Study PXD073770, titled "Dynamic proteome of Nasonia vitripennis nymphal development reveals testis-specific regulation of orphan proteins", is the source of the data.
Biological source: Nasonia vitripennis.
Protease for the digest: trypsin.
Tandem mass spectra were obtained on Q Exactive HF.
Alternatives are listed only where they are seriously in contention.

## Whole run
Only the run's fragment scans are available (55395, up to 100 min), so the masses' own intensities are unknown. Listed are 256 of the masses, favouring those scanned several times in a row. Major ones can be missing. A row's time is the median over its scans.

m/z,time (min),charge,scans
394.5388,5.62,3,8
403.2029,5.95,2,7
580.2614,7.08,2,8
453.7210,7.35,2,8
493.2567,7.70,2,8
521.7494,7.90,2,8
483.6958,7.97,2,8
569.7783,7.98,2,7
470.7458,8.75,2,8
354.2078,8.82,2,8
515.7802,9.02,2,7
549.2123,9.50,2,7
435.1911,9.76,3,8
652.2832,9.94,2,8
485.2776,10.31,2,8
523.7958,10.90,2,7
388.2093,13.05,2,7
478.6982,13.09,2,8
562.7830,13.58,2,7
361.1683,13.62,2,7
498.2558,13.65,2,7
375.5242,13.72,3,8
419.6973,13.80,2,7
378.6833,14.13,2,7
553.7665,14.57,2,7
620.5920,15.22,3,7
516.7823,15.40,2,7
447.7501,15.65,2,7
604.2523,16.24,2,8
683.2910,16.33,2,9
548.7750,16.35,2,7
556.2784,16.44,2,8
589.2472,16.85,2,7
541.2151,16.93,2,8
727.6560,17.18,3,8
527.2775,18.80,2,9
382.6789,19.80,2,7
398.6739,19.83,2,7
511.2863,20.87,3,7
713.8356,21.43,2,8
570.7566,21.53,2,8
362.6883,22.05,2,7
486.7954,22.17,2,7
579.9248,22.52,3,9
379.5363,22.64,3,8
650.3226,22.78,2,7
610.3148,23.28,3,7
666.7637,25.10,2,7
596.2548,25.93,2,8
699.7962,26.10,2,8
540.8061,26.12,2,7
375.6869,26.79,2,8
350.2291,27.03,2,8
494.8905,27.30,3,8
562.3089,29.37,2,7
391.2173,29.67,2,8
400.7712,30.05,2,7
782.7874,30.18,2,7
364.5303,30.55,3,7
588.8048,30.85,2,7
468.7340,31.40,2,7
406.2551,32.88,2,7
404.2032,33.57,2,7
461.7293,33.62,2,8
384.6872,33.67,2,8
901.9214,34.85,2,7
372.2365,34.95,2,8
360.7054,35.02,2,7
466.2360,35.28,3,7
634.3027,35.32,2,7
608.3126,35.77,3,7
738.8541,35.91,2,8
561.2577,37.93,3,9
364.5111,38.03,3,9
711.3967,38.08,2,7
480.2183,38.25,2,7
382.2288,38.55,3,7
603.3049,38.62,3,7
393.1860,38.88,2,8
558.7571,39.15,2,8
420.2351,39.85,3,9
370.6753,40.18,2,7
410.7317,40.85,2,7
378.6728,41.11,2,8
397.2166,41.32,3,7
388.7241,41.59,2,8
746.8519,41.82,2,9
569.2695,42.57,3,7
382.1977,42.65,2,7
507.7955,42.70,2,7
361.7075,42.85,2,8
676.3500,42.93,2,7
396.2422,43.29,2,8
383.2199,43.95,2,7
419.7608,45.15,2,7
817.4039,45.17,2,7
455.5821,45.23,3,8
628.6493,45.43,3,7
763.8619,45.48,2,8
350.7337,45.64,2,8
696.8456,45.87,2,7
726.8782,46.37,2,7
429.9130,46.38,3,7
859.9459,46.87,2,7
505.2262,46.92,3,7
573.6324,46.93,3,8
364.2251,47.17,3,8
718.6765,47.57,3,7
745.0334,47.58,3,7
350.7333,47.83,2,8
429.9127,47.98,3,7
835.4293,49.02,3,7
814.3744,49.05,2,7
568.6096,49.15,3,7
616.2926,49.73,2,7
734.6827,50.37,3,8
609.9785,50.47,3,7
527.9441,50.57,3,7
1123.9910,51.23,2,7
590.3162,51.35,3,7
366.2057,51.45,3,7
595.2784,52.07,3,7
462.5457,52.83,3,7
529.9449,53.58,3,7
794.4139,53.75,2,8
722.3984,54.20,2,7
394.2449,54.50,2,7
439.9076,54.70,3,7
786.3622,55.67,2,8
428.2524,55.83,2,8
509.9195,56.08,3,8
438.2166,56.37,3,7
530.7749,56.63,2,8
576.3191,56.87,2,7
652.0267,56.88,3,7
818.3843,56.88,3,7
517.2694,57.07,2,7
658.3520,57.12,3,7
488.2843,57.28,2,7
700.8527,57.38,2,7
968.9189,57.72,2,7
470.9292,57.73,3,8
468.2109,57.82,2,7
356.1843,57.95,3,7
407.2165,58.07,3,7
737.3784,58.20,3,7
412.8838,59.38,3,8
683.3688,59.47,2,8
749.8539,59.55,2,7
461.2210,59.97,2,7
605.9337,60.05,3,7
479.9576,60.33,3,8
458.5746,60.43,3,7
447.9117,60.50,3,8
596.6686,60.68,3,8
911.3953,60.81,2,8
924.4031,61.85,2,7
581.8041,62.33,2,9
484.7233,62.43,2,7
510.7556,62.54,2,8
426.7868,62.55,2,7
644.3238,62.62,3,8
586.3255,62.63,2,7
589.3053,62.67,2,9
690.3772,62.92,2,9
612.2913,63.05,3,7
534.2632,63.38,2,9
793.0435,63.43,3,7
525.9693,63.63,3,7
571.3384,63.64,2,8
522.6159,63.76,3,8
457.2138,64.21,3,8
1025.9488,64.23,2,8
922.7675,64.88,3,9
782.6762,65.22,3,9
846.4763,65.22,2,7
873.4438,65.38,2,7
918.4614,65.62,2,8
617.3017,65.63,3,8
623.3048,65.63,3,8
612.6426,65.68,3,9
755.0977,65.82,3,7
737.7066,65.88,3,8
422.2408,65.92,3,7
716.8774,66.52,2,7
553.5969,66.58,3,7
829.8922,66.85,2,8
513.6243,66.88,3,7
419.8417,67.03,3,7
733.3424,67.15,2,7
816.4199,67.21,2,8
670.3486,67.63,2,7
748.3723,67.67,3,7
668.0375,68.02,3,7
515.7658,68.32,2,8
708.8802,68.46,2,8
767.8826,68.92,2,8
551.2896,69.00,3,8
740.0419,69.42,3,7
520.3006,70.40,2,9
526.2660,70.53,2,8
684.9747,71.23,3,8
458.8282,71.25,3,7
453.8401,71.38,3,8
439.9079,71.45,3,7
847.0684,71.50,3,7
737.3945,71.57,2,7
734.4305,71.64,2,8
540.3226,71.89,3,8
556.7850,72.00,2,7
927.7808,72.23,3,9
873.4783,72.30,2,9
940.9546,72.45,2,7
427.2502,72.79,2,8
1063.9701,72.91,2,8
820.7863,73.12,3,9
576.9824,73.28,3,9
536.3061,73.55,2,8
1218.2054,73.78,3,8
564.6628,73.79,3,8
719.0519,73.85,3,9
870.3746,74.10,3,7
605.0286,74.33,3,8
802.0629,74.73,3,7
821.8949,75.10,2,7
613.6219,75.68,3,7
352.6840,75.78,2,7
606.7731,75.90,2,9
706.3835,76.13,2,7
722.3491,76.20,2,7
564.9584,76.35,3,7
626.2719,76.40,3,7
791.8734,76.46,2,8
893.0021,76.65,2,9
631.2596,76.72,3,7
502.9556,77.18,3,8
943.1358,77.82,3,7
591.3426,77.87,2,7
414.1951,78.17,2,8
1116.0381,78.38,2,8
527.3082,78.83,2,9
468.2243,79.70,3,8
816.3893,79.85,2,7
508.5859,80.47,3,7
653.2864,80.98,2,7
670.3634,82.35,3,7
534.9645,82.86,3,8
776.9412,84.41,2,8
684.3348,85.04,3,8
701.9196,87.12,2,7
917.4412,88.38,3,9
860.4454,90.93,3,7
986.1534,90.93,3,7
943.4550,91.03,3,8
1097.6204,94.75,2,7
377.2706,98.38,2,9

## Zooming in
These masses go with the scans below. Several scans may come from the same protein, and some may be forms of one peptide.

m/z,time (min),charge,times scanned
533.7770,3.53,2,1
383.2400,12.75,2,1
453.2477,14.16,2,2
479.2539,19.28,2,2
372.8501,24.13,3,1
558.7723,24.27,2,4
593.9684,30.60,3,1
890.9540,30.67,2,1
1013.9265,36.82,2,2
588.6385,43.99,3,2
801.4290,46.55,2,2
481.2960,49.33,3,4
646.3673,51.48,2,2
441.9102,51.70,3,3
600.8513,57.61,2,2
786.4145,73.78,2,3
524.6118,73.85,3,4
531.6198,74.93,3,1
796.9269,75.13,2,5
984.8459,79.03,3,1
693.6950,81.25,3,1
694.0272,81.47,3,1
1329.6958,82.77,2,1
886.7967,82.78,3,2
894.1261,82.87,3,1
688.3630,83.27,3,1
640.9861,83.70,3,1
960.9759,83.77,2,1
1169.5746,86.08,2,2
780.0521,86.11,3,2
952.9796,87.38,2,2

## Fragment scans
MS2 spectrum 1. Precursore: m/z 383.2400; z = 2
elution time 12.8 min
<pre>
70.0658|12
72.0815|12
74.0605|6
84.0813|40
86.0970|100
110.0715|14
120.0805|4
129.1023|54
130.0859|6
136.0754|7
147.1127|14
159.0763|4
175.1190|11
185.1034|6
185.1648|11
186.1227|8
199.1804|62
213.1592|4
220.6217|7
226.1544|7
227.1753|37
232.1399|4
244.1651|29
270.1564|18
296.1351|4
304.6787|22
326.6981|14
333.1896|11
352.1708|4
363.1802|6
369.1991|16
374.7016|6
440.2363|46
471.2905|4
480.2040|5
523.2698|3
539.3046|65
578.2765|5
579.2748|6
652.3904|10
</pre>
Candidate sequences:
* ILVAHGR	99%
Source protein: T-complex protein 1 subunit beta (A0A7M7LNN9)
Assigned peaks: 86.0970: imm. L/I, 539.3046: y5, 199.1804: a2, 440.2363: y4, 227.1753: b2, 270.1564: y5++, 369.1991: y3, 326.6981: y6++, 110.0715: imm. H, 72.0815: imm. V, 175.1190: y1, 185.1648: internal LV-CO, 652.3904: y6, 220.6217: y4++, 232.1399: y2, 352.1708: y3-NH3, 213.1592: internal LV

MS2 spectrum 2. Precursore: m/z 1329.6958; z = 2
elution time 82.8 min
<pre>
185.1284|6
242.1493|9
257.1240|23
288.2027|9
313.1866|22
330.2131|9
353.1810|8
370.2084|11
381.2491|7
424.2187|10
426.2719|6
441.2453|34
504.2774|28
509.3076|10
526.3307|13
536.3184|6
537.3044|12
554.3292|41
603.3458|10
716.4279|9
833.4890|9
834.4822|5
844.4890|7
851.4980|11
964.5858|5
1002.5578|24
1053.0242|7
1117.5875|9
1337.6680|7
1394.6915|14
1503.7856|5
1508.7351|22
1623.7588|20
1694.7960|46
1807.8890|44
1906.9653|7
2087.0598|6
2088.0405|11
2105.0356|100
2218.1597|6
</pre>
Candidate sequences:
* ALQQLPTVIADNGGYDSAQLVSELR	99%
Source protein: T-complex protein 1 subunit beta (A0A7M7LNN9)
Assigned peaks: 2105.0356: y20, 1694.7960: y16, 1807.8890: y17, 554.3292: b5, 441.2453: b4, 504.2774: y4, 1002.5578: y9, 257.1240: internal QQ, 1508.7351: y14, 313.1866: b3, 1623.7588: y15, 1394.6915: y13, 526.3307: a5, 537.3044: b5-NH3, 851.4980: b8, 2088.0405: y20-NH3, 370.2084: internal LQQ, 424.2187: b4-NH3, 603.3458: y5, 716.4279: y6, 288.2027: y2, 833.4890: b8-H2O, 1117.5875: y10, 242.1493: internal LQ, 1053.0242: y20++, 1337.6680: y12, 844.4890: y7, 1906.9653: y18, 536.3184: b5-H2O, 185.1284: b2, 964.5858: b9

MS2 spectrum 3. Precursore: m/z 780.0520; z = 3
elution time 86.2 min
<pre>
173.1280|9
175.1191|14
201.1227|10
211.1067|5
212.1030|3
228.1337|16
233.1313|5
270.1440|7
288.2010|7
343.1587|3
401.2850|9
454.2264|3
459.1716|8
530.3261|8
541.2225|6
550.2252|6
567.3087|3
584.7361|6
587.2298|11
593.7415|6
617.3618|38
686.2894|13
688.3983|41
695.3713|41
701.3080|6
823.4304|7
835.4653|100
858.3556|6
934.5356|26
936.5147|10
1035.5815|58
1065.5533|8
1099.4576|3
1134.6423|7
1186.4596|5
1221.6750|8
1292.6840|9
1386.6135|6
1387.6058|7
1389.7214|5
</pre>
Candidate sequences:
* VQDDEVGDGTTSVTVFASELLR	99%
Source protein: T-complex protein 1 subunit beta (A0A7M7LNN9)
Assigned peaks: 835.4653: y7, 1035.5815: y9, 688.3983: y6, 617.3618: y5, 934.5356: y8, 228.1337: b2, 175.1191: y1, 686.2894: b6, 587.2298: b5, 201.1227: internal VT, 401.2850: y3, 173.1280: internal VT-CO, 459.1716: internal DDEV, 530.3261: y4, 1221.6750: y11, 288.2010: y2, 1134.6423: y10, 1387.6058: b14-NH3, 1386.6135: b14-H2O, 858.3556: b8, 211.1067: b2-NH3, 1099.4576: b11-H2O, 343.1587: b3

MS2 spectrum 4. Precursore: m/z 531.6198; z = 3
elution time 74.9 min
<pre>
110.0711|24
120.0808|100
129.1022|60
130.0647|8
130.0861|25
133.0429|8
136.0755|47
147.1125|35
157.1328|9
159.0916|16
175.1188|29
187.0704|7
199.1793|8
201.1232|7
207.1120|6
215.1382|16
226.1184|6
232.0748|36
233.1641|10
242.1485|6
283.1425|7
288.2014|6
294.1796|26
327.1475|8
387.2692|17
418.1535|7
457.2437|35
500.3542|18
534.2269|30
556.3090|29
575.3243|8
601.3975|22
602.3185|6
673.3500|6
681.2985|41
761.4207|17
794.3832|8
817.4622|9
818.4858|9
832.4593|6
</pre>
Candidate sequences:
* FSGVALGEAC(cam)TIVIR	99%
Source protein: T-complex protein 1 subunit beta (A0A7M7LNN9)
Assigned peaks: 120.0808: imm. F, 175.1188: y1, 601.3975: y5, 500.3542: y4, 761.4207: y6, 387.2692: y3, 133.0429: imm. C(cam), 575.3243: b6, 832.4593: y7, 288.2014: y2, 242.1485: internal ALG, 207.1120: a2

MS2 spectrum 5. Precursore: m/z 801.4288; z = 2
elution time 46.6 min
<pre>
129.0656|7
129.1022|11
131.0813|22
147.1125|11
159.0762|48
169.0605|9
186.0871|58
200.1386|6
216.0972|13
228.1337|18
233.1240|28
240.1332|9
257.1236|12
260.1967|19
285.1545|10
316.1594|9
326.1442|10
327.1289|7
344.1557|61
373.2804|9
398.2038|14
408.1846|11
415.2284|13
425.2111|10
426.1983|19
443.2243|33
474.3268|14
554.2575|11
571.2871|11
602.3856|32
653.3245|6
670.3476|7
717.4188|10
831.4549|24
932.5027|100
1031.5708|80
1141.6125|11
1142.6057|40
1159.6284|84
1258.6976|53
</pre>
Candidate sequences:
* SAGQVQVTNDGATILK	99%
Source protein: T-complex protein 1 subunit beta (A0A7M7LNN9)
Assigned peaks: 932.5027: y9, 1159.6284: y11, 1031.5708: y10, 344.1557: b4, 186.0871: internal GQ, 1258.6976: y12, 159.0762: b2, 1142.6057: y11-NH3, 443.2243: b5, 602.3856: y6, 831.4549: y8, 131.0813: a2, 260.1967: y2, 426.1983: b5-NH3, 228.1337: internal QV, 474.3268: y4, 415.2284: a5, 216.0972: b3, 257.1236: internal AGQ, 571.2871: b6, 554.2575: b6-NH3, 129.1022: y1-H2O, 147.1125: y1, 1141.6125: y11-H2O, 285.1545: internal GQV, 326.1442: b4-H2O, 717.4188: y7, 425.2111: b5-H2O, 373.2804: y3, 316.1594: a4, 670.3476: b7, 327.1289: b4-NH3, 129.0656: internal AG, 200.1386: internal QV-CO, 653.3245: b7-NH3

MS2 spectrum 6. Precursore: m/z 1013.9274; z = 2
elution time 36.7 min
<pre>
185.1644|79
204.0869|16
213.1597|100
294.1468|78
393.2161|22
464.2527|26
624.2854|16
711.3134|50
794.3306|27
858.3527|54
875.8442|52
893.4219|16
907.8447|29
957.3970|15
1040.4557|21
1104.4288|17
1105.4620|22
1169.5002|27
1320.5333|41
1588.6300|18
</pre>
Candidate sequences:
* IVYGGGC(cam)SEM(diox)VMSC(cam)AVM(ox)K	30%
* IVYGGGC(cam)SEMVM(diox)SC(cam)AVM(ox)K	10%
* something else	60%
Localization is not certain.
Source protein: T-complex protein 1 subunit beta (A0A7M7LNN9), if the peptide is right
Assigned peaks for the leading candidate: 213.1597: b2, 185.1644: a2, 294.1468: y2, 875.8442: y16-CH4SO++, 711.3134: y6, 1320.5333: y11, 907.8447: y16++, 1169.5002: y10-CH4SO, 464.2527: y4, 393.2161: y3, 1040.4557: y9-CH4SO, 624.2854: y5, 957.3970: y17++

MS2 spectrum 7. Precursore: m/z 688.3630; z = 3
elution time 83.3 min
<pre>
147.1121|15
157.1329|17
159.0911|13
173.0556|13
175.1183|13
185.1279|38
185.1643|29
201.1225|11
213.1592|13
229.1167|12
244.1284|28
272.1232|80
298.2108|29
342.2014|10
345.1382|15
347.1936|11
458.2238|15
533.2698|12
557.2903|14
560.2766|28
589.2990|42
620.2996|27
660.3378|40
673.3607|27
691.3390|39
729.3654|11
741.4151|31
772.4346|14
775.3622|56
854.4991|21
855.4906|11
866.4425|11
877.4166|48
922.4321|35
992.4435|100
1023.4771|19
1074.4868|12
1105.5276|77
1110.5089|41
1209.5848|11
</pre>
Candidate sequences:
* LALVTGGEIVSTFDAPDMVK	99%
Source protein: T-complex protein 1 subunit beta (A0A7M7LNN9)
Assigned peaks: 775.3622: y7, 589.2990: y5, 1110.5089: y10, 660.3378: y6, 185.1279: b2, 922.4321: y8, 741.4151: b8, 298.2108: b3, 854.4991: b9, 1023.4771: y9, 157.1329: a2, 147.1121: y1, 345.1382: internal TGGE, 1209.5848: y11, 342.2014: internal EIV
Probably co-isolated: DGVIDWASWAEK (2+), giving 173.0556: b2, 272.1232: b3, 347.1936: y3, 533.2698: y4, 620.2996: y5, 691.3390: y6, 877.4166: y7, 992.4435: y8, 1105.5276: y9

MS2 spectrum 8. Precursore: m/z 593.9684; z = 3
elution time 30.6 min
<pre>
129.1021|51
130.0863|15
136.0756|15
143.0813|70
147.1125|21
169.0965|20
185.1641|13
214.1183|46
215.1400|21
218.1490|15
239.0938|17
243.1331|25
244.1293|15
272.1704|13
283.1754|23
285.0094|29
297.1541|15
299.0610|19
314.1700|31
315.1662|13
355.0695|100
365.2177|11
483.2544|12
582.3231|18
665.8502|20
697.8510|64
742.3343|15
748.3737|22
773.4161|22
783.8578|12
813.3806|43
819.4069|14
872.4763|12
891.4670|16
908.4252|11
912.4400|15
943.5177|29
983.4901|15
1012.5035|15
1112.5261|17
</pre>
Candidate sequences:
* AAAATPGKEAVAM(ox)ETFAK	99%
Source protein: T-complex protein 1 subunit beta (A0A7M7LNN9)
Assigned peaks: 143.0813: b2, 697.8510: y13++, 129.1021: y1-H2O, 214.1183: b3, 813.3806: y7, 283.1754: internal PGK, 748.3737: y14++, 147.1125: y1, 665.8502: y13-CH4SO++, 582.3231: internal PGKEAV, 1112.5261: y10, 218.1490: y2, 130.0863: y1-NH3, 983.4901: y9, 244.1293: internal AAT, 912.4400: y8, 297.1541: internal GKE-H2O, 819.4069: y16++, 315.1662: internal GKE, 483.2544: b6, 365.2177: y3

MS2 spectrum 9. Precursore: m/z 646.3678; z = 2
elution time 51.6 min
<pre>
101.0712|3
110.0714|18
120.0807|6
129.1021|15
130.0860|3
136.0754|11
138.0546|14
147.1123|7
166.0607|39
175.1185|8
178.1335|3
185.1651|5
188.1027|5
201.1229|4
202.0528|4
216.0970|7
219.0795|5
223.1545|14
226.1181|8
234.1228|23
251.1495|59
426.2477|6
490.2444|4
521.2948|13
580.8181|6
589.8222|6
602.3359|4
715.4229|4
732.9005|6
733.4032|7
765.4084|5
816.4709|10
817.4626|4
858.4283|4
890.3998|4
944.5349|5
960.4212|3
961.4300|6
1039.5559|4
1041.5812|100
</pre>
Candidate sequences:
* IHPQTIIAGWR	99%
Source protein: T-complex protein 1 subunit beta (A0A7M7LNN9)
Assigned peaks: 1041.5812: y9, 251.1495: b2, 110.0714: imm. H, 223.1545: a2, 521.2948: y9++, 816.4709: y7, 175.1185: y1, 226.1181: internal PQ, 589.8222: y10++, 580.8181: y10-H2O++, 944.5349: y8, 715.4229: y6, 602.3359: y5, 101.0712: imm. Q

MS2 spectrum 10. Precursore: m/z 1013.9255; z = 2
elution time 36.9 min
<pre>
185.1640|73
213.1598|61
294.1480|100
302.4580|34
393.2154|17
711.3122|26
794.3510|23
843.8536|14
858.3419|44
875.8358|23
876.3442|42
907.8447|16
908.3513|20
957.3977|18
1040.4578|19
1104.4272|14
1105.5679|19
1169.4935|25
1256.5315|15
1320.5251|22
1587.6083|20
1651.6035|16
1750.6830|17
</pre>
Candidate sequences:
* IVYGGGC(cam)SEM(diox)VMSC(cam)AVM(ox)K	20%
* IVYGGGC(cam)SEMVM(diox)SC(cam)AVM(ox)K	15%
* something else	65%
Localization is not certain.
Source protein: T-complex protein 1 subunit beta (A0A7M7LNN9), if the peptide is right
Assigned peaks for the leading candidate: 294.1480: y2, 185.1640: a2, 213.1598: b2, 711.3122: y6, 1169.4935: y10-CH4SO, 794.3510: b8, 1320.5251: y11, 908.3513: y16++ isotope, 1040.4578: y9-CH4SO, 1750.6830: y16-CH4SO, 393.2154: y3, 1651.6035: y15, 907.8447: y16++, 1256.5315: y11-CH4SO

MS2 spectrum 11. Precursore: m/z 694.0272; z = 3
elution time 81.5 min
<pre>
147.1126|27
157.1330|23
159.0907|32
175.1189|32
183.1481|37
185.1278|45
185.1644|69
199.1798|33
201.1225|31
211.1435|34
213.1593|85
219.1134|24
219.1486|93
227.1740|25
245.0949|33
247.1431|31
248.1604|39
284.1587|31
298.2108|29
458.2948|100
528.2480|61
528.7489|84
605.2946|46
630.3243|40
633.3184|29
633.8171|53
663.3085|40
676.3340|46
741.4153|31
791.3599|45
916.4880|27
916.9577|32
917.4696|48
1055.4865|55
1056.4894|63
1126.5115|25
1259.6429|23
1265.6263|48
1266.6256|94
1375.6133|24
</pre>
Candidate sequences:
* LALVTGGEIVSTFDAPDM(ox)VK at M+1	90%
Source protein: T-complex protein 1 subunit beta (A0A7M7LNN9)
Assigned peaks: 605.2946: y5, 676.3340: y6, 791.3599: y7, 185.1278: b2, 741.4153: b8, 298.2108: b3, 147.1126: y1, 1126.5115: y10, 157.1330: a2

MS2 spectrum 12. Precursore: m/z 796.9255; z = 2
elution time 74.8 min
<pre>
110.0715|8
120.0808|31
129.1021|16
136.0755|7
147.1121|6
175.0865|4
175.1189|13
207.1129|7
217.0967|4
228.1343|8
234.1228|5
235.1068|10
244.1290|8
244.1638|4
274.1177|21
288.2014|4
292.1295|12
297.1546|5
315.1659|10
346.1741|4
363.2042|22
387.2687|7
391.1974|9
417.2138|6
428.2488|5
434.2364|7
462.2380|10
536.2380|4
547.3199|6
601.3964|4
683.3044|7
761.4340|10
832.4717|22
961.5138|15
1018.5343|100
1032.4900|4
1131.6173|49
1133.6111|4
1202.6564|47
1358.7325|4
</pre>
The same neutral mass as scan 4, in a different charge state and at about the same time. The peaks in common include scan 4's y1, y2, y3, y6 and y7.
Candidate sequences:
* FSGVALGEAC(cam)TIVIR	99%
Source protein: T-complex protein 1 subunit beta (A0A7M7LNN9)
Assigned peaks: 1018.5343: y9, 1131.6173: y10, 1202.6564: y11, 120.0808: imm. F, 363.2042: a4, 832.4717: y7, 274.1177: b3-H2O, 961.5138: y8, 175.1189: y1, 292.1295: b3, 462.2380: b5, 235.1068: b2, 315.1659: internal SGVA, 761.4340: y6, 391.1974: b4, 244.1290: internal SGV, 228.1343: internal GVA, 207.1129: a2, 434.2364: a5, 387.2687: y3, 288.2014: y2, 217.0967: b2-H2O

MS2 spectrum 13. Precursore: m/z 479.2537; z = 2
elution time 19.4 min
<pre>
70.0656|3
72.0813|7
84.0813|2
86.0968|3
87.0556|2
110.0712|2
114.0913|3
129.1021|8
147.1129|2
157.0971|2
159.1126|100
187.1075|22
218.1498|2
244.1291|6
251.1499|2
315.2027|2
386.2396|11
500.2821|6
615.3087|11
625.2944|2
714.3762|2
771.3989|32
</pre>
Candidate sequences:
* SVGVDNPAAK	98%
Source protein: T-complex protein 1 subunit beta (A0A7M7LNN9)
Assigned peaks: 159.1126: a2, 771.3989: y8, 187.1075: b2, 615.3087: y6, 386.2396: y4, 129.1021: y1-H2O, 72.0813: imm. V, 244.1291: b3, 500.2821: y5, 70.0656: imm. P, 157.0971: internal VG, 714.3762: y7, 147.1129: y1, 87.0556: imm. N, 84.0813: imm. K-NH3, 218.1498: y2

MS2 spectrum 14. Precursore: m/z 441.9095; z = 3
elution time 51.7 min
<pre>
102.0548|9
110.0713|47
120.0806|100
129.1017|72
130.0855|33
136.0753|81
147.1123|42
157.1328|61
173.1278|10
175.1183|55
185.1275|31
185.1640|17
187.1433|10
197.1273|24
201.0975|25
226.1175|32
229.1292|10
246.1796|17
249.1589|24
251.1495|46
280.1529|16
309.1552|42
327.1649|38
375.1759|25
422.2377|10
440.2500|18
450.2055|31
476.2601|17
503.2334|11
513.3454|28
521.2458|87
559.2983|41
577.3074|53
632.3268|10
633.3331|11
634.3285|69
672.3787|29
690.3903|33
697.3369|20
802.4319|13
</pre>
Relative to scan 9, this peptide measures about 31.99 Da heavier. The peaks in common include scan 9's b2 and y1. Shifted by that mass: scan 9's y5 to 634.3285.
Candidate sequences:
* IHPQTIIAGW(diox)R	90%
Source protein: T-complex protein 1 subunit beta (A0A7M7LNN9)
Assigned peaks: 521.2458: y4, 634.3285: y5, 157.1328: internal IA-CO, 175.1183: y1, 577.3074: b5, 110.0713: imm. H, 251.1495: b2, 309.1552: y5-NH3++, 559.2983: b5-H2O, 327.1649: internal PQT, 690.3903: b6, 226.1175: internal PQ, 185.1275: internal IA, 450.2055: y3, 672.3787: b6-H2O, 375.1759: y2-H2O, 440.2500: internal PQTI, 476.2601: b4, 280.1529: b5-H2O++, 503.2334: y4-H2O

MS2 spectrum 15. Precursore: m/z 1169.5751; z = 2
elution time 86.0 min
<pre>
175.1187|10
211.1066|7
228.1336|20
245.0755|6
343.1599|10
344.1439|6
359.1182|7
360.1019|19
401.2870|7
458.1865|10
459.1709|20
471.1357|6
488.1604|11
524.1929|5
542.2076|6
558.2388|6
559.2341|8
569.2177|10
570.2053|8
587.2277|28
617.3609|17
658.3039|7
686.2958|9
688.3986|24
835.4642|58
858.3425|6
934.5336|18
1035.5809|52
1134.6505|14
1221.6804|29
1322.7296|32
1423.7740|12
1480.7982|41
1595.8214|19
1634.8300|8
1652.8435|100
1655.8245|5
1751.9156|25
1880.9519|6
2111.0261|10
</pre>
The same neutral mass as scan 3, in a different charge state and at about the same time. Recurring here: that scan's y3, y5, y6, y7, y8, y9, y10 and y11.
Candidate sequences:
* VQDDEVGDGTTSVTVFASELLR	99%
Source protein: T-complex protein 1 subunit beta (A0A7M7LNN9)
Assigned peaks: 1652.8435: y16, 835.4642: y7, 1035.5809: y9, 1480.7982: y14, 1322.7296: y12, 1221.6804: y11, 587.2277: b5, 1751.9156: y17, 688.3986: y6, 228.1336: b2, 459.1709: internal DDEV, 360.1019: internal DDE, 1595.8214: y15, 934.5336: y8, 617.3609: y5, 1134.6505: y10, 1423.7740: y13, 488.1604: internal QDDE, 569.2177: b5-H2O, 175.1187: y1, 2111.0261: y20, 458.1865: b4, 343.1599: b3, 686.2958: b6, 559.2341: a5, 1634.8300: y16-H2O, 570.2053: b5-NH3, 658.3039: a6, 211.1066: b2-NH3, 401.2870: y3, 359.1182: internal QDD, 344.1439: internal DEV, 245.0755: internal DE, 1880.9519: y18, 858.3425: b8

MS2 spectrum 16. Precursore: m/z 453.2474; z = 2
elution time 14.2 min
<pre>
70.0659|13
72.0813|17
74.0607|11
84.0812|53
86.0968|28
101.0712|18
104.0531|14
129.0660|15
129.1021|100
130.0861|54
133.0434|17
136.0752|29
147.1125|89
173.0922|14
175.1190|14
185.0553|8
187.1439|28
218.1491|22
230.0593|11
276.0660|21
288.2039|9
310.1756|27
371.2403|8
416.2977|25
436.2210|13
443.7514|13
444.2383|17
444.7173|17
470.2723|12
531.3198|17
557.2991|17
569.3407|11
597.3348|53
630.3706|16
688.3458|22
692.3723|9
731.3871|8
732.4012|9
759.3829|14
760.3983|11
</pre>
Candidate sequences:
* VRVDSMAK	95%
Source protein: T-complex protein 1 subunit beta (A0A7M7LNN9)
Assigned peaks: 129.1021: y1-H2O, 147.1125: y1, 130.0861: y1-NH3, 84.0812: imm. K-NH3, 218.1491: y2, 688.3458: b6, 444.2383: precursor-H2O++, 557.2991: b5, 72.0813: imm. V, 104.0531: imm. M, 759.3829: b7, 436.2210: y4, 470.2723: b4, 731.3871: a7

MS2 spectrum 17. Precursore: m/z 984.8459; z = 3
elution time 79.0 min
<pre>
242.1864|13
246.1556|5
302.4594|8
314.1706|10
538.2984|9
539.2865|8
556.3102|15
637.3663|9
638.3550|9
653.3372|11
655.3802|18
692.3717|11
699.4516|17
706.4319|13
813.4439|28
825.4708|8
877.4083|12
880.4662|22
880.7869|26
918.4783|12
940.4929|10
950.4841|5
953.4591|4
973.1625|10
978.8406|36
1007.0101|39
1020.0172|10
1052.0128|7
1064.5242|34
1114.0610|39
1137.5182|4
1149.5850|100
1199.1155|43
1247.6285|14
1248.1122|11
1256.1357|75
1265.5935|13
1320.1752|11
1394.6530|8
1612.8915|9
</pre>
Candidate sequences:
* EALKNVAVDNSADLEHFREDLLNIAR	90%
Source protein: T-complex protein 1 subunit beta (A0A7M7LNN9)
Assigned peaks: 1149.5850: y20++, 1256.1357: y22++, 1199.1155: y21++, 1114.0610: y19++, 1007.0101: y17++, 978.8406: precursor-H2O+++, 1064.5242: y18++, 813.4439: y13++, 655.3802: b6, 699.4516: y6, 556.3102: b5, 1247.6285: y22-NH3++, 242.1864: internal LK, 1320.1752: y23++, 692.3717: y11++, 314.1706: b3, 638.3550: b6-NH3, 538.2984: b5-H2O, 637.3663: b6-H2O, 539.2865: b5-NH3, 825.4708: b8, 246.1556: y2

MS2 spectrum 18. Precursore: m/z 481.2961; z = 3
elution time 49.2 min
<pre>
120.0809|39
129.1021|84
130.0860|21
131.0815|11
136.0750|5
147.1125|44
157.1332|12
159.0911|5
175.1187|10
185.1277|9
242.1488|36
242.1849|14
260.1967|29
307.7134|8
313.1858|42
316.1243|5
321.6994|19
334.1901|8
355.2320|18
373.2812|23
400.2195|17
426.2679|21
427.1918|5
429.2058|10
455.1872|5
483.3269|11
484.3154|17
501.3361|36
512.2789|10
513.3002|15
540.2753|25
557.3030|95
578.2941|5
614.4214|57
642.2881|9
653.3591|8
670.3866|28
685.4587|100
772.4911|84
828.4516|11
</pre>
Candidate sequences:
* LKGSGNLSAIQIIK	99%
Source protein: T-complex protein 1 subunit beta (A0A7M7LNN9)
Assigned peaks: 685.4587: y6, 557.3030: b6, 772.4911: y7, 129.1021: y1-H2O, 614.4214: y5, 147.1125: y1, 313.1858: internal AIQ, 242.1488: internal IQ, 501.3361: y4, 260.1967: y2, 670.3866: b7, 540.2753: b6-NH3, 373.2812: y3, 130.0860: y1-NH3, 426.2679: internal AIQI, 355.2320: internal IQI, 400.2195: internal SAIQ, 484.3154: y4-NH3, 242.1849: b2, 157.1332: internal AI-CO, 483.3269: y4-H2O, 828.4516: b9, 185.1277: internal AI, 307.7134: y5++, 653.3591: b7-NH3, 316.1243: internal GSGN

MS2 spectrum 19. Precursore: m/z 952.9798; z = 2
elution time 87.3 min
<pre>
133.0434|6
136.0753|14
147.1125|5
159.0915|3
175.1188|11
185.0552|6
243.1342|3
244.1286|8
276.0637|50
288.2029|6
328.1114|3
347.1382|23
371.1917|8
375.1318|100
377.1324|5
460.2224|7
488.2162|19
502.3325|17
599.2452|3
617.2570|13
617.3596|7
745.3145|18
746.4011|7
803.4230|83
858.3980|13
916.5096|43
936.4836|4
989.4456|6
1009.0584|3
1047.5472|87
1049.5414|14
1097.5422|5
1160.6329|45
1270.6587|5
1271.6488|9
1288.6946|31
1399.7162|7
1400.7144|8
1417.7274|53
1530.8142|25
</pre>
Candidate sequences:
* C(cam)DVIEQIMIGEDTILR	99%
Source protein: T-complex protein 1 subunit beta (A0A7M7LNN9)
Assigned peaks: 375.1318: b3, 1047.5472: y9, 803.4230: y7, 1417.7274: y12, 276.0637: b2, 1160.6329: y10, 916.5096: y8, 1288.6946: y11, 1530.8142: y13, 347.1382: a3, 488.2162: b4, 745.3145: b6, 502.3325: y4, 858.3980: b7, 617.2570: b5, 175.1188: y1, 371.1917: internal IEQ, 1400.7144: y12-NH3, 617.3596: y5, 460.2224: a4, 746.4011: y6, 1399.7162: y12-H2O, 288.2029: y2, 989.4456: b8, 133.0434: a1, 599.2452: b5-H2O, 243.1342: internal IE

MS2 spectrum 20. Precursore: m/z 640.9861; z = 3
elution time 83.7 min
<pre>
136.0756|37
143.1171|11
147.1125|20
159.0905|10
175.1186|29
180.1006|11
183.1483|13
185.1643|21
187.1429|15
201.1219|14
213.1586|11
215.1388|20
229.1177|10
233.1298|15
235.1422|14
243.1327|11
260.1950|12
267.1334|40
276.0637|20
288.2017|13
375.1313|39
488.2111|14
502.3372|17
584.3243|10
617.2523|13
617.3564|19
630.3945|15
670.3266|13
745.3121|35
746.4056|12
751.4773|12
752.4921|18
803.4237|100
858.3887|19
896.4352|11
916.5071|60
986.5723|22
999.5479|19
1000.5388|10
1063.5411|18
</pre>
Relative to scan 19, the neutral mass is about 15.99 Da heavier. Shared peaks include scan 19's b7, y1, y2, y4, y5, y6, y7 and y8. Moved by the same mass: that scan's y9 to 1063.5411.
Candidate sequences:
* C(cam)DVIEQIM(ox)IGEDTILR	99%
Source protein: T-complex protein 1 subunit beta (A0A7M7LNN9)
Assigned peaks: 803.4237: y7, 916.5071: y8, 375.1313: b3, 745.3121: b6, 175.1186: y1, 185.1643: internal VI-CO, 276.0637: b2, 215.1388: internal TI, 999.5479: y9-CH4SO, 858.3887: b7, 617.3564: y5, 1063.5411: y9, 502.3372: y4, 187.1429: internal TI-CO, 488.2111: b4, 288.2017: y2, 617.2523: b5, 746.4056: y6, 243.1327: internal IE, 213.1586: internal VI

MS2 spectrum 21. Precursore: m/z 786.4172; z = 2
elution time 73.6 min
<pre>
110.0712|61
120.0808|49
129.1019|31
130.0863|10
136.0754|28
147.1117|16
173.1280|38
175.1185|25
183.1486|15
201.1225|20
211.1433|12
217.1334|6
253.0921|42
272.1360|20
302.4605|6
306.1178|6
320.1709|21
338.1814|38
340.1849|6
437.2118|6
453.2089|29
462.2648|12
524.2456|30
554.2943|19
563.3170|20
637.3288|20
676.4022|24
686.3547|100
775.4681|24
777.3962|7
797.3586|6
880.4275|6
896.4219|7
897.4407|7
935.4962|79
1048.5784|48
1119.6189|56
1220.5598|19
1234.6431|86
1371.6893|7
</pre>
Candidate sequences:
* SLHDALC(cam)VLTSTVR	99%
Source protein: T-complex protein 1 subunit beta (A0A7M7LNN9)
Assigned peaks: 686.3547: y12++, 1234.6431: y11, 935.4962: y8, 110.0712: imm. H, 1119.6189: y10, 1048.5784: y9, 253.0921: internal HD, 338.1814: b3, 173.1280: a2, 524.2456: b5, 453.2089: b4, 175.1185: y1, 676.4022: y6, 775.4681: y7, 320.1709: b3-H2O, 637.3288: b6, 201.1225: b2, 563.3170: y5, 462.2648: y4, 896.4219: b8, 1371.6893: y12, 437.2118: internal LHDA, 797.3586: b7

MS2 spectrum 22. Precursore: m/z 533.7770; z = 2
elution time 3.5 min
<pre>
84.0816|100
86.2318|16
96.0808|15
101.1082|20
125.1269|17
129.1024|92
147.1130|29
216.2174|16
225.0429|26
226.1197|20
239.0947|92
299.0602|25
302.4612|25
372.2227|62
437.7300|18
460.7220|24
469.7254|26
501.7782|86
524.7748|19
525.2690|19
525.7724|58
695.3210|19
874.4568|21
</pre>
Candidate sequences:
* KPGM(ox)HQPQK	90%
Source protein: T-complex protein 1 subunit beta (A0A7M7LNN9)
Assigned peaks: 84.0816: imm. K-NH3, 129.1024: y1-H2O, 501.7782: precursor-CH4SO++, 372.2227: y3, 147.1130: y1, 469.7254: y8++, 460.7220: b8++, 101.1082: a1, 524.7748: precursor-H2O++, 695.3210: b6, 525.2690: precursor-NH3++, 437.7300: y8-CH4SO++

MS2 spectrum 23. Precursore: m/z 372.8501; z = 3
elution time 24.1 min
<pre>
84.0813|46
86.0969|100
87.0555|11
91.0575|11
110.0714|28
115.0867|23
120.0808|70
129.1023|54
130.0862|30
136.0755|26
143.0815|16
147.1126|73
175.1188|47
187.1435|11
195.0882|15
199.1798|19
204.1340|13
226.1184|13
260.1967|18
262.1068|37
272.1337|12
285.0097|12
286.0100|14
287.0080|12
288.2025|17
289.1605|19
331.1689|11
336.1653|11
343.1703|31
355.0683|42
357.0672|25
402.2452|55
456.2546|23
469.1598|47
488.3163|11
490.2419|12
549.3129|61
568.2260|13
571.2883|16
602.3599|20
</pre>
Candidate sequences:
* HGC(cam)NVFINR	99%
Source protein: T-complex protein 1 subunit beta (A0A7M7LNN9)
Assigned peaks: 86.0969: imm. L/I, 120.0808: imm. F, 549.3129: y4, 402.2452: y3, 175.1188: y1, 469.1598: b4, 110.0714: imm. H, 289.1605: y2, 195.0882: b2, 568.2260: b5, 490.2419: y8++, 272.1337: y2-NH3, 87.0555: imm. N

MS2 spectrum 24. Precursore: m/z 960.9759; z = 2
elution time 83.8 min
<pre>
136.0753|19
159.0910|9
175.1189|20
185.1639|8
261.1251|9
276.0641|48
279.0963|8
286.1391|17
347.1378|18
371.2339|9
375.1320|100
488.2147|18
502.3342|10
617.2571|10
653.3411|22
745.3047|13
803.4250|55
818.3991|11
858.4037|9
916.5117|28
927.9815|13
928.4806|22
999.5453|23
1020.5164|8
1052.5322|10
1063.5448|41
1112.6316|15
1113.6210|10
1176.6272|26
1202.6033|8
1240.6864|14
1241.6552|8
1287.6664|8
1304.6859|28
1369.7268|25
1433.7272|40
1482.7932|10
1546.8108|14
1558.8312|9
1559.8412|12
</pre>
The same neutral mass as scan 20, at another charge and at about the same time. The peaks in common include scan 20's b4, b5, b7, y1, y4, y7, y8 and y9.
Candidate sequences:
* C(cam)DVIEQIM(ox)IGEDTILR	99%
Source protein: T-complex protein 1 subunit beta (A0A7M7LNN9)
Assigned peaks: 375.1320: b3, 803.4250: y7, 276.0641: b2, 1063.5448: y9, 1433.7272: y12, 916.5117: y8, 1304.6859: y11, 1176.6272: y10, 1369.7268: y12-CH4SO, 999.5453: y9-CH4SO, 175.1189: y1, 488.2147: b4, 347.1378: a3, 1112.6316: y10-CH4SO, 1546.8108: y13, 1240.6864: y11-CH4SO, 502.3342: y4, 617.2571: b5, 261.1251: internal IM(ox), 858.4037: b7, 1287.6664: y11-NH3

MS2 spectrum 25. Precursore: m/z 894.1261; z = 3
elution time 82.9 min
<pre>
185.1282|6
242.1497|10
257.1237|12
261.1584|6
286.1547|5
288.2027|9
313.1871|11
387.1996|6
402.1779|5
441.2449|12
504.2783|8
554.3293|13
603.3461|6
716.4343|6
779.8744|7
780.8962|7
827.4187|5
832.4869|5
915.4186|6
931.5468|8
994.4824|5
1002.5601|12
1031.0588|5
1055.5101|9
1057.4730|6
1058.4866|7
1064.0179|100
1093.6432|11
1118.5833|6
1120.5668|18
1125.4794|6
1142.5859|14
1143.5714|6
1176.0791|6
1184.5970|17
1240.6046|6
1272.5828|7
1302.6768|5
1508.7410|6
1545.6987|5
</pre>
Candidate sequences:
* ALQQLPTVIADNGGYDSAQLVSELR and a sodium ion in place of a proton (+21.982 Da), position not fixed by the fragments	40%
* something else	60%
Source protein: T-complex protein 1 subunit beta (A0A7M7LNN9), if the peptide is right
Assigned peaks: 1064.0179: y20++, 1120.5668: y21++, 1184.5970: y22++, 554.3293: b5, 257.1237: internal QQ, 441.2449: b4, 1002.5601: y9, 313.1871: b3, 242.1497: internal LQ, 1055.5101: y20-NH3++, 288.2027: y2, 504.2783: y4, 185.1282: b2, 716.4343: y6, 1176.0791: y22-NH3++, 603.3461: y5, 1508.7410: y14

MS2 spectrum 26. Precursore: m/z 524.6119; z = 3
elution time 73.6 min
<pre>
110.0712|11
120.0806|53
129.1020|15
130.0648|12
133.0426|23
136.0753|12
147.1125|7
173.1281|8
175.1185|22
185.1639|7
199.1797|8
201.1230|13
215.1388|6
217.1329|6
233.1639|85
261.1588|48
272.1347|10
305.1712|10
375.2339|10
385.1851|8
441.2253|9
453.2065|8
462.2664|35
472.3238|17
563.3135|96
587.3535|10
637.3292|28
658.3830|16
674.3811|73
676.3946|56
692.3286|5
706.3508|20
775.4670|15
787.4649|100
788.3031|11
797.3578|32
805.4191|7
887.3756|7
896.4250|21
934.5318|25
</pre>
Same neutral mass as scan 21, at another charge and at about the same time. The peaks in common include that scan's b6, b7, b8, y1, y4, y5, y6 and y7.
Candidate sequences:
* SLHDALC(cam)VLTSTVR	99%
Source protein: T-complex protein 1 subunit beta (A0A7M7LNN9)
Assigned peaks: 563.3135: y5, 676.3946: y6, 462.2664: y4, 797.3578: b7, 637.3292: b6, 133.0426: imm. C(cam), 175.1185: y1, 896.4250: b8, 658.3830: y6-H2O, 775.4670: y7, 201.1230: b2, 110.0712: imm. H, 375.2339: y3, 173.1281: a2, 453.2065: b4

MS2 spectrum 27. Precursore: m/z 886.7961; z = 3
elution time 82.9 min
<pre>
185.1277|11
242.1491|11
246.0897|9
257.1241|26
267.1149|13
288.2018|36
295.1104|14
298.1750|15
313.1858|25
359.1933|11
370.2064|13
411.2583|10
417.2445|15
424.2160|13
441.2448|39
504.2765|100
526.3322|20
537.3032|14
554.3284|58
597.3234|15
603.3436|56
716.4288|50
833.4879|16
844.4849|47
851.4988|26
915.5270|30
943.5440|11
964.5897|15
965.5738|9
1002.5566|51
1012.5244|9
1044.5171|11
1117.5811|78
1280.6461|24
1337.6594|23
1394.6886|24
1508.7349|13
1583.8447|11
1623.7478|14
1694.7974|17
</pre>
Same neutral mass as scan 2, at another charge and at about the same time. Recurring here: that scan's y7, y9, y10, y12, y13, y14, y15 and y16.
Candidate sequences:
* ALQQLPTVIADNGGYDSAQLVSELR	99%
Source protein: T-complex protein 1 subunit beta (A0A7M7LNN9)
Assigned peaks: 504.2765: y4, 1117.5811: y10, 554.3284: b5, 603.3436: y5, 1002.5566: y9, 716.4288: y6, 844.4849: y7, 441.2448: b4, 288.2018: y2, 915.5270: y8, 257.1241: internal QQ, 851.4988: b8, 313.1858: b3, 1280.6461: y11, 1394.6886: y13, 1337.6594: y12, 526.3322: a5, 1694.7974: y16, 833.4879: b8-H2O, 964.5897: b9, 298.1750: internal PTV, 417.2445: y3, 597.3234: internal PTVIAD, 537.3032: b5-NH3, 1623.7478: y15, 424.2160: b4-NH3, 370.2064: internal LQQ, 1508.7349: y14, 185.1277: b2, 242.1491: internal LQ, 1044.5171: y20-NH3++, 411.2583: internal LPTV

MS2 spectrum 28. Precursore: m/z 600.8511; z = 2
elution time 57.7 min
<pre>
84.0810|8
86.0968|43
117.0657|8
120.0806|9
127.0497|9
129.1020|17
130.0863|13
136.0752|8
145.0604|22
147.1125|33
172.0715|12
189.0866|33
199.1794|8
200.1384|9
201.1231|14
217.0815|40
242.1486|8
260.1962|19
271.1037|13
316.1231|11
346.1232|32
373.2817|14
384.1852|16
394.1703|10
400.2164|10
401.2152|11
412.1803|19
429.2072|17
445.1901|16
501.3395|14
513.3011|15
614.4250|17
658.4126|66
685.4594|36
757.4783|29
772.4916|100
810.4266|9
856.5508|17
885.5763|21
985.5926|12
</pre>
Relative to scan 18, this peptide measures about 241.18 Da lighter. Shared peaks include that scan's y1, y2, y3, y4, y5, y6 and y7. Moved by the same mass: scan 18's b6 to 316.1231 (b4 here), b7 to 429.2072 (b5 here).
Candidate sequences:
* GSGNLSAIQIIK	99%
Source protein: T-complex protein 1 subunit beta (A0A7M7LNN9)
Assigned peaks: 772.4916: y7, 86.0968: imm. L/I, 685.4594: y6, 147.1125: y1, 145.0604: b2, 885.5763: y8, 260.1962: y2, 412.1803: b5-NH3, 129.1020: y1-H2O, 614.4250: y5, 429.2072: b5, 501.3395: y4, 373.2817: y3, 201.1231: internal LS, 130.0863: y1-NH3, 172.0715: internal GN, 401.2152: a5, 316.1231: b4, 400.2164: internal SAIQ, 127.0497: b2-H2O, 242.1486: internal IQ, 117.0657: a2, 84.0810: imm. K-NH3
Probably co-isolated: SEEVVPSITLK (2+), giving 217.0815: b2, 346.1232: b3, 445.1901: b4, 658.4126: y6, 757.4783: y7, 856.5508: y8, 985.5926: y9

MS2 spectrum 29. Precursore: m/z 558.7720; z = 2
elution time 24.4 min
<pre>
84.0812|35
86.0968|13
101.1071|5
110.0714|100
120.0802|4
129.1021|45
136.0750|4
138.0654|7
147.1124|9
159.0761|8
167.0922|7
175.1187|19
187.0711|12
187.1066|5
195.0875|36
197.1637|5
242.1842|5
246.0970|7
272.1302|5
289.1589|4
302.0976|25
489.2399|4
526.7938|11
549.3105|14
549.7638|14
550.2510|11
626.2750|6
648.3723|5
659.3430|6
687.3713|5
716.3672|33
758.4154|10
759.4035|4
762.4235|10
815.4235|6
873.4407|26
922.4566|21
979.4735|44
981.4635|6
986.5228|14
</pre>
Same neutral mass as scan 23, in a different charge state and at about the same time. The peaks in common include that scan's b2, y1, y2 and y4.
Candidate sequences:
* HGC(cam)NVFINR	99%
Source protein: T-complex protein 1 subunit beta (A0A7M7LNN9)
Assigned peaks: 110.0714: imm. H, 979.4735: y8, 195.0875: b2, 922.4566: y7, 175.1187: y1, 549.7638: precursor-H2O++, 549.3105: y4, 86.0968: imm. L/I, 550.2510: precursor-NH3++, 762.4235: y6, 167.0922: a2, 272.1302: y2-NH3, 648.3723: y5, 289.1589: y2, 120.0802: imm. F
Probably co-isolated: DADVGVAEANR (2+), giving 187.0711: b2, 302.0976: b3, 489.2399: y4, 659.3430: y6, 716.3672: y7

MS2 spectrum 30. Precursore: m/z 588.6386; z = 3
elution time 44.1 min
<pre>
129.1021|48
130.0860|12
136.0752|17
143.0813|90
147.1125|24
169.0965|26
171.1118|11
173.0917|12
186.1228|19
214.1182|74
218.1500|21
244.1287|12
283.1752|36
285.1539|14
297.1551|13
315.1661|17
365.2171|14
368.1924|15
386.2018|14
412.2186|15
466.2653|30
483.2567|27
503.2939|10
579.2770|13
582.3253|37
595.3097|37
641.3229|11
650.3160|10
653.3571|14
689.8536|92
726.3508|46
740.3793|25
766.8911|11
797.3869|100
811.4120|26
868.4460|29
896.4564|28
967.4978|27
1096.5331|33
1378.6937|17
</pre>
Relative to scan 8, this peptide measures about 15.99 Da lighter. Recurring here: that scan's b2, b3, b6, y1, y2 and y3. Shifted by that mass, divided by the ion's charge: scan 8's y7 to 797.3869, y8 to 896.4564, y9 to 967.4978, y10 to 1096.5331, y13++ to 689.8536.
Candidate sequences:
* AAAATPGKEAVAMETFAK	99%
Source protein: T-complex protein 1 subunit beta (A0A7M7LNN9)
Assigned peaks: 797.3869: y7, 689.8536: y13++, 143.0813: b2, 214.1182: b3, 129.1021: y1-H2O, 726.3508: y6, 582.3253: internal PGKEAV, 595.3097: y5, 283.1752: internal PGK, 1096.5331: y10, 466.2653: y4, 868.4460: b10, 896.4564: y8, 483.2567: b6, 967.4978: y9, 811.4120: y16++, 740.3793: y14++, 147.1125: y1, 218.1500: y2, 186.1228: a3, 315.1661: internal GKE, 1378.6937: y13, 368.1924: b5-H2O, 412.2186: internal PGKE, 365.2171: y3, 285.1539: b4, 386.2018: b5, 297.1551: internal GKE-H2O, 244.1287: internal AAT, 130.0860: y1-NH3, 173.0917: internal AT, 641.3229: y12++, 171.1118: internal AV, 766.8911: y15-H2O++

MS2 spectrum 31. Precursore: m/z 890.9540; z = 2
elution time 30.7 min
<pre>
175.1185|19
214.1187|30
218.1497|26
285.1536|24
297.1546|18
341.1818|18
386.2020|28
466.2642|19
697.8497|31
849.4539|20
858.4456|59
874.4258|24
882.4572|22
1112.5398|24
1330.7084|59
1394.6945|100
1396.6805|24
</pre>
Candidate sequences:
* AAAATPGKEAVAM(ox)ETFAK at M+1	85%
* AAAATP(ox)GKEAVAMETFAK at M+1	5%
Localization is not certain.
Source protein: T-complex protein 1 subunit beta (A0A7M7LNN9)
Assigned peaks for the leading candidate: 1394.6945: y13, 858.4456: precursor-CH4SO++, 697.8497: y13++, 214.1187: b3, 386.2020: b5, 218.1497: y2, 285.1536: b4, 466.2642: y4, 341.1818: internal AATP

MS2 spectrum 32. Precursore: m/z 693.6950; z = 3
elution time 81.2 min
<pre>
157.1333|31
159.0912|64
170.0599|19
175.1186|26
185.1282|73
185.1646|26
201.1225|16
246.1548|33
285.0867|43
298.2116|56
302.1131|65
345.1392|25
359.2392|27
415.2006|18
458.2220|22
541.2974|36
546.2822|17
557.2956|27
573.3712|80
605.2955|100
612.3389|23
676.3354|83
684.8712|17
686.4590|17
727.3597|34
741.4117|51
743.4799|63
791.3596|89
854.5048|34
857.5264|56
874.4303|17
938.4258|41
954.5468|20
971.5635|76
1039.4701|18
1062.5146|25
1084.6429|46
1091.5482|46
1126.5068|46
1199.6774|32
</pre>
Relative to scan 7, this peptide measures about 16.00 Da heavier. The peaks in common include that scan's b2, b3, b8 and b9. Moved by the same mass: scan 7's y5 to 605.2955, y6 to 676.3354, y7 to 791.3596, y8 to 938.4258, y9 to 1039.4701.
Candidate sequences:
* LALVTGGEIVSTFDAPDM(ox)VK	99%
Source protein: T-complex protein 1 subunit beta (A0A7M7LNN9)
Assigned peaks: 605.2955: y5, 791.3596: y7, 676.3354: y6, 185.1282: b2, 298.2116: b3, 741.4117: b8, 1126.5068: y10, 938.4258: y8, 541.2974: y5-CH4SO, 854.5048: b9, 727.3597: y7-CH4SO, 157.1333: a2, 345.1392: internal TGGE, 1062.5146: y10-CH4SO, 612.3389: y6-CH4SO, 1039.4701: y9, 874.4303: y8-CH4SO
Probably co-isolated: WDLNNGITLIAR (2+), giving 175.1186: y1, 246.1548: y2, 302.1131: b2, 359.2392: y3, 573.3712: y5, 686.4590: y6, 743.4799: y7, 971.5635: y9, 1084.6429: y10, 1199.6774: y11

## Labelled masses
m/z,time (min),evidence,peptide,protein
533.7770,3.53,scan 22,KPGM(ox)HQPQK,T-complex protein 1 subunit beta (A0A7M7LNN9)
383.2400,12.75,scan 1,ILVAHGR,T-complex protein 1 subunit beta (A0A7M7LNN9)
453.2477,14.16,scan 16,VRVDSMAK,T-complex protein 1 subunit beta (A0A7M7LNN9)
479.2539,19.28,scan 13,SVGVDNPAAK,T-complex protein 1 subunit beta (A0A7M7LNN9)
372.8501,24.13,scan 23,HGC(cam)NVFINR,T-complex protein 1 subunit beta (A0A7M7LNN9)
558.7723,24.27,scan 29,HGC(cam)NVFINR,T-complex protein 1 subunit beta (A0A7M7LNN9)
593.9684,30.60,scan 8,AAAATPGKEAVAM(ox)ETFAK,T-complex protein 1 subunit beta (A0A7M7LNN9)
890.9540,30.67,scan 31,AAAATPGKEAVAM(ox)ETFAK at M+1 (site uncertain),T-complex protein 1 subunit beta (A0A7M7LNN9)
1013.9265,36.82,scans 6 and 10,IVYGGGC(cam)SEM(diox)VMSC(cam)AVM(ox)K (only a guess),"T-complex protein 1 subunit beta (A0A7M7LNN9), if the peptide is right"
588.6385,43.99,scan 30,AAAATPGKEAVAMETFAK,T-complex protein 1 subunit beta (A0A7M7LNN9)
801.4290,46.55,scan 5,SAGQVQVTNDGATILK,T-complex protein 1 subunit beta (A0A7M7LNN9)
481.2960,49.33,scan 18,LKGSGNLSAIQIIK,T-complex protein 1 subunit beta (A0A7M7LNN9)
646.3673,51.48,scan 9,IHPQTIIAGWR,T-complex protein 1 subunit beta (A0A7M7LNN9)
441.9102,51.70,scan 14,IHPQTIIAGW(diox)R,T-complex protein 1 subunit beta (A0A7M7LNN9)
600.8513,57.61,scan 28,GSGNLSAIQIIK,T-complex protein 1 subunit beta (A0A7M7LNN9)
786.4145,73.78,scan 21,SLHDALC(cam)VLTSTVR,T-complex protein 1 subunit beta (A0A7M7LNN9)
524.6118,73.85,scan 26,SLHDALC(cam)VLTSTVR,T-complex protein 1 subunit beta (A0A7M7LNN9)
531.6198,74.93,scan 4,FSGVALGEAC(cam)TIVIR,T-complex protein 1 subunit beta (A0A7M7LNN9)
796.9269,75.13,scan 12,FSGVALGEAC(cam)TIVIR,T-complex protein 1 subunit beta (A0A7M7LNN9)
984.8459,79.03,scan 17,EALKNVAVDNSADLEHFREDLLNIAR,T-complex protein 1 subunit beta (A0A7M7LNN9)
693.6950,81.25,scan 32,LALVTGGEIVSTFDAPDM(ox)VK,T-complex protein 1 subunit beta (A0A7M7LNN9)
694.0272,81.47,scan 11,LALVTGGEIVSTFDAPDM(ox)VK at M+1,T-complex protein 1 subunit beta (A0A7M7LNN9)
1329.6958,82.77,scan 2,ALQQLPTVIADNGGYDSAQLVSELR,T-complex protein 1 subunit beta (A0A7M7LNN9)
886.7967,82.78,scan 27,ALQQLPTVIADNGGYDSAQLVSELR,T-complex protein 1 subunit beta (A0A7M7LNN9)
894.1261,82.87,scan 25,ALQQLPTVIADNGGYDSAQLVSELR with a sodium ion in place of a proton (+21.982 Da) (unlocalised) (only a guess),"T-complex protein 1 subunit beta (A0A7M7LNN9), if the peptide is right"
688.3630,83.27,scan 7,LALVTGGEIVSTFDAPDMVK,T-complex protein 1 subunit beta (A0A7M7LNN9)
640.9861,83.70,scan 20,C(cam)DVIEQIM(ox)IGEDTILR,T-complex protein 1 subunit beta (A0A7M7LNN9)
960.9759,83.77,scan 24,C(cam)DVIEQIM(ox)IGEDTILR,T-complex protein 1 subunit beta (A0A7M7LNN9)
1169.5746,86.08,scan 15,VQDDEVGDGTTSVTVFASELLR,T-complex protein 1 subunit beta (A0A7M7LNN9)
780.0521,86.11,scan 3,VQDDEVGDGTTSVTVFASELLR,T-complex protein 1 subunit beta (A0A7M7LNN9)
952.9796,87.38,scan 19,C(cam)DVIEQIMIGEDTILR,T-complex protein 1 subunit beta (A0A7M7LNN9)

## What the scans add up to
- Scans 1, 2, 3, 4, 5, 7, 8, 9, 11, 12, 13, 14, 15, 16, 17, 18, 19, 20, 21, 22, 23, 24, 26, 27, 28, 29, 30, 31 and 32: 17 peptides of T-complex protein 1 subunit beta (A0A7M7LNN9). These scans cover residues 49-81, 89-110, 120-130, 138-163, 189-202, 222-230, 255-262, 284-292, 322-341, 345-375, 388-401 and 423-465 of its 534 residues. Scans 6, 10 and 25 may belong here too.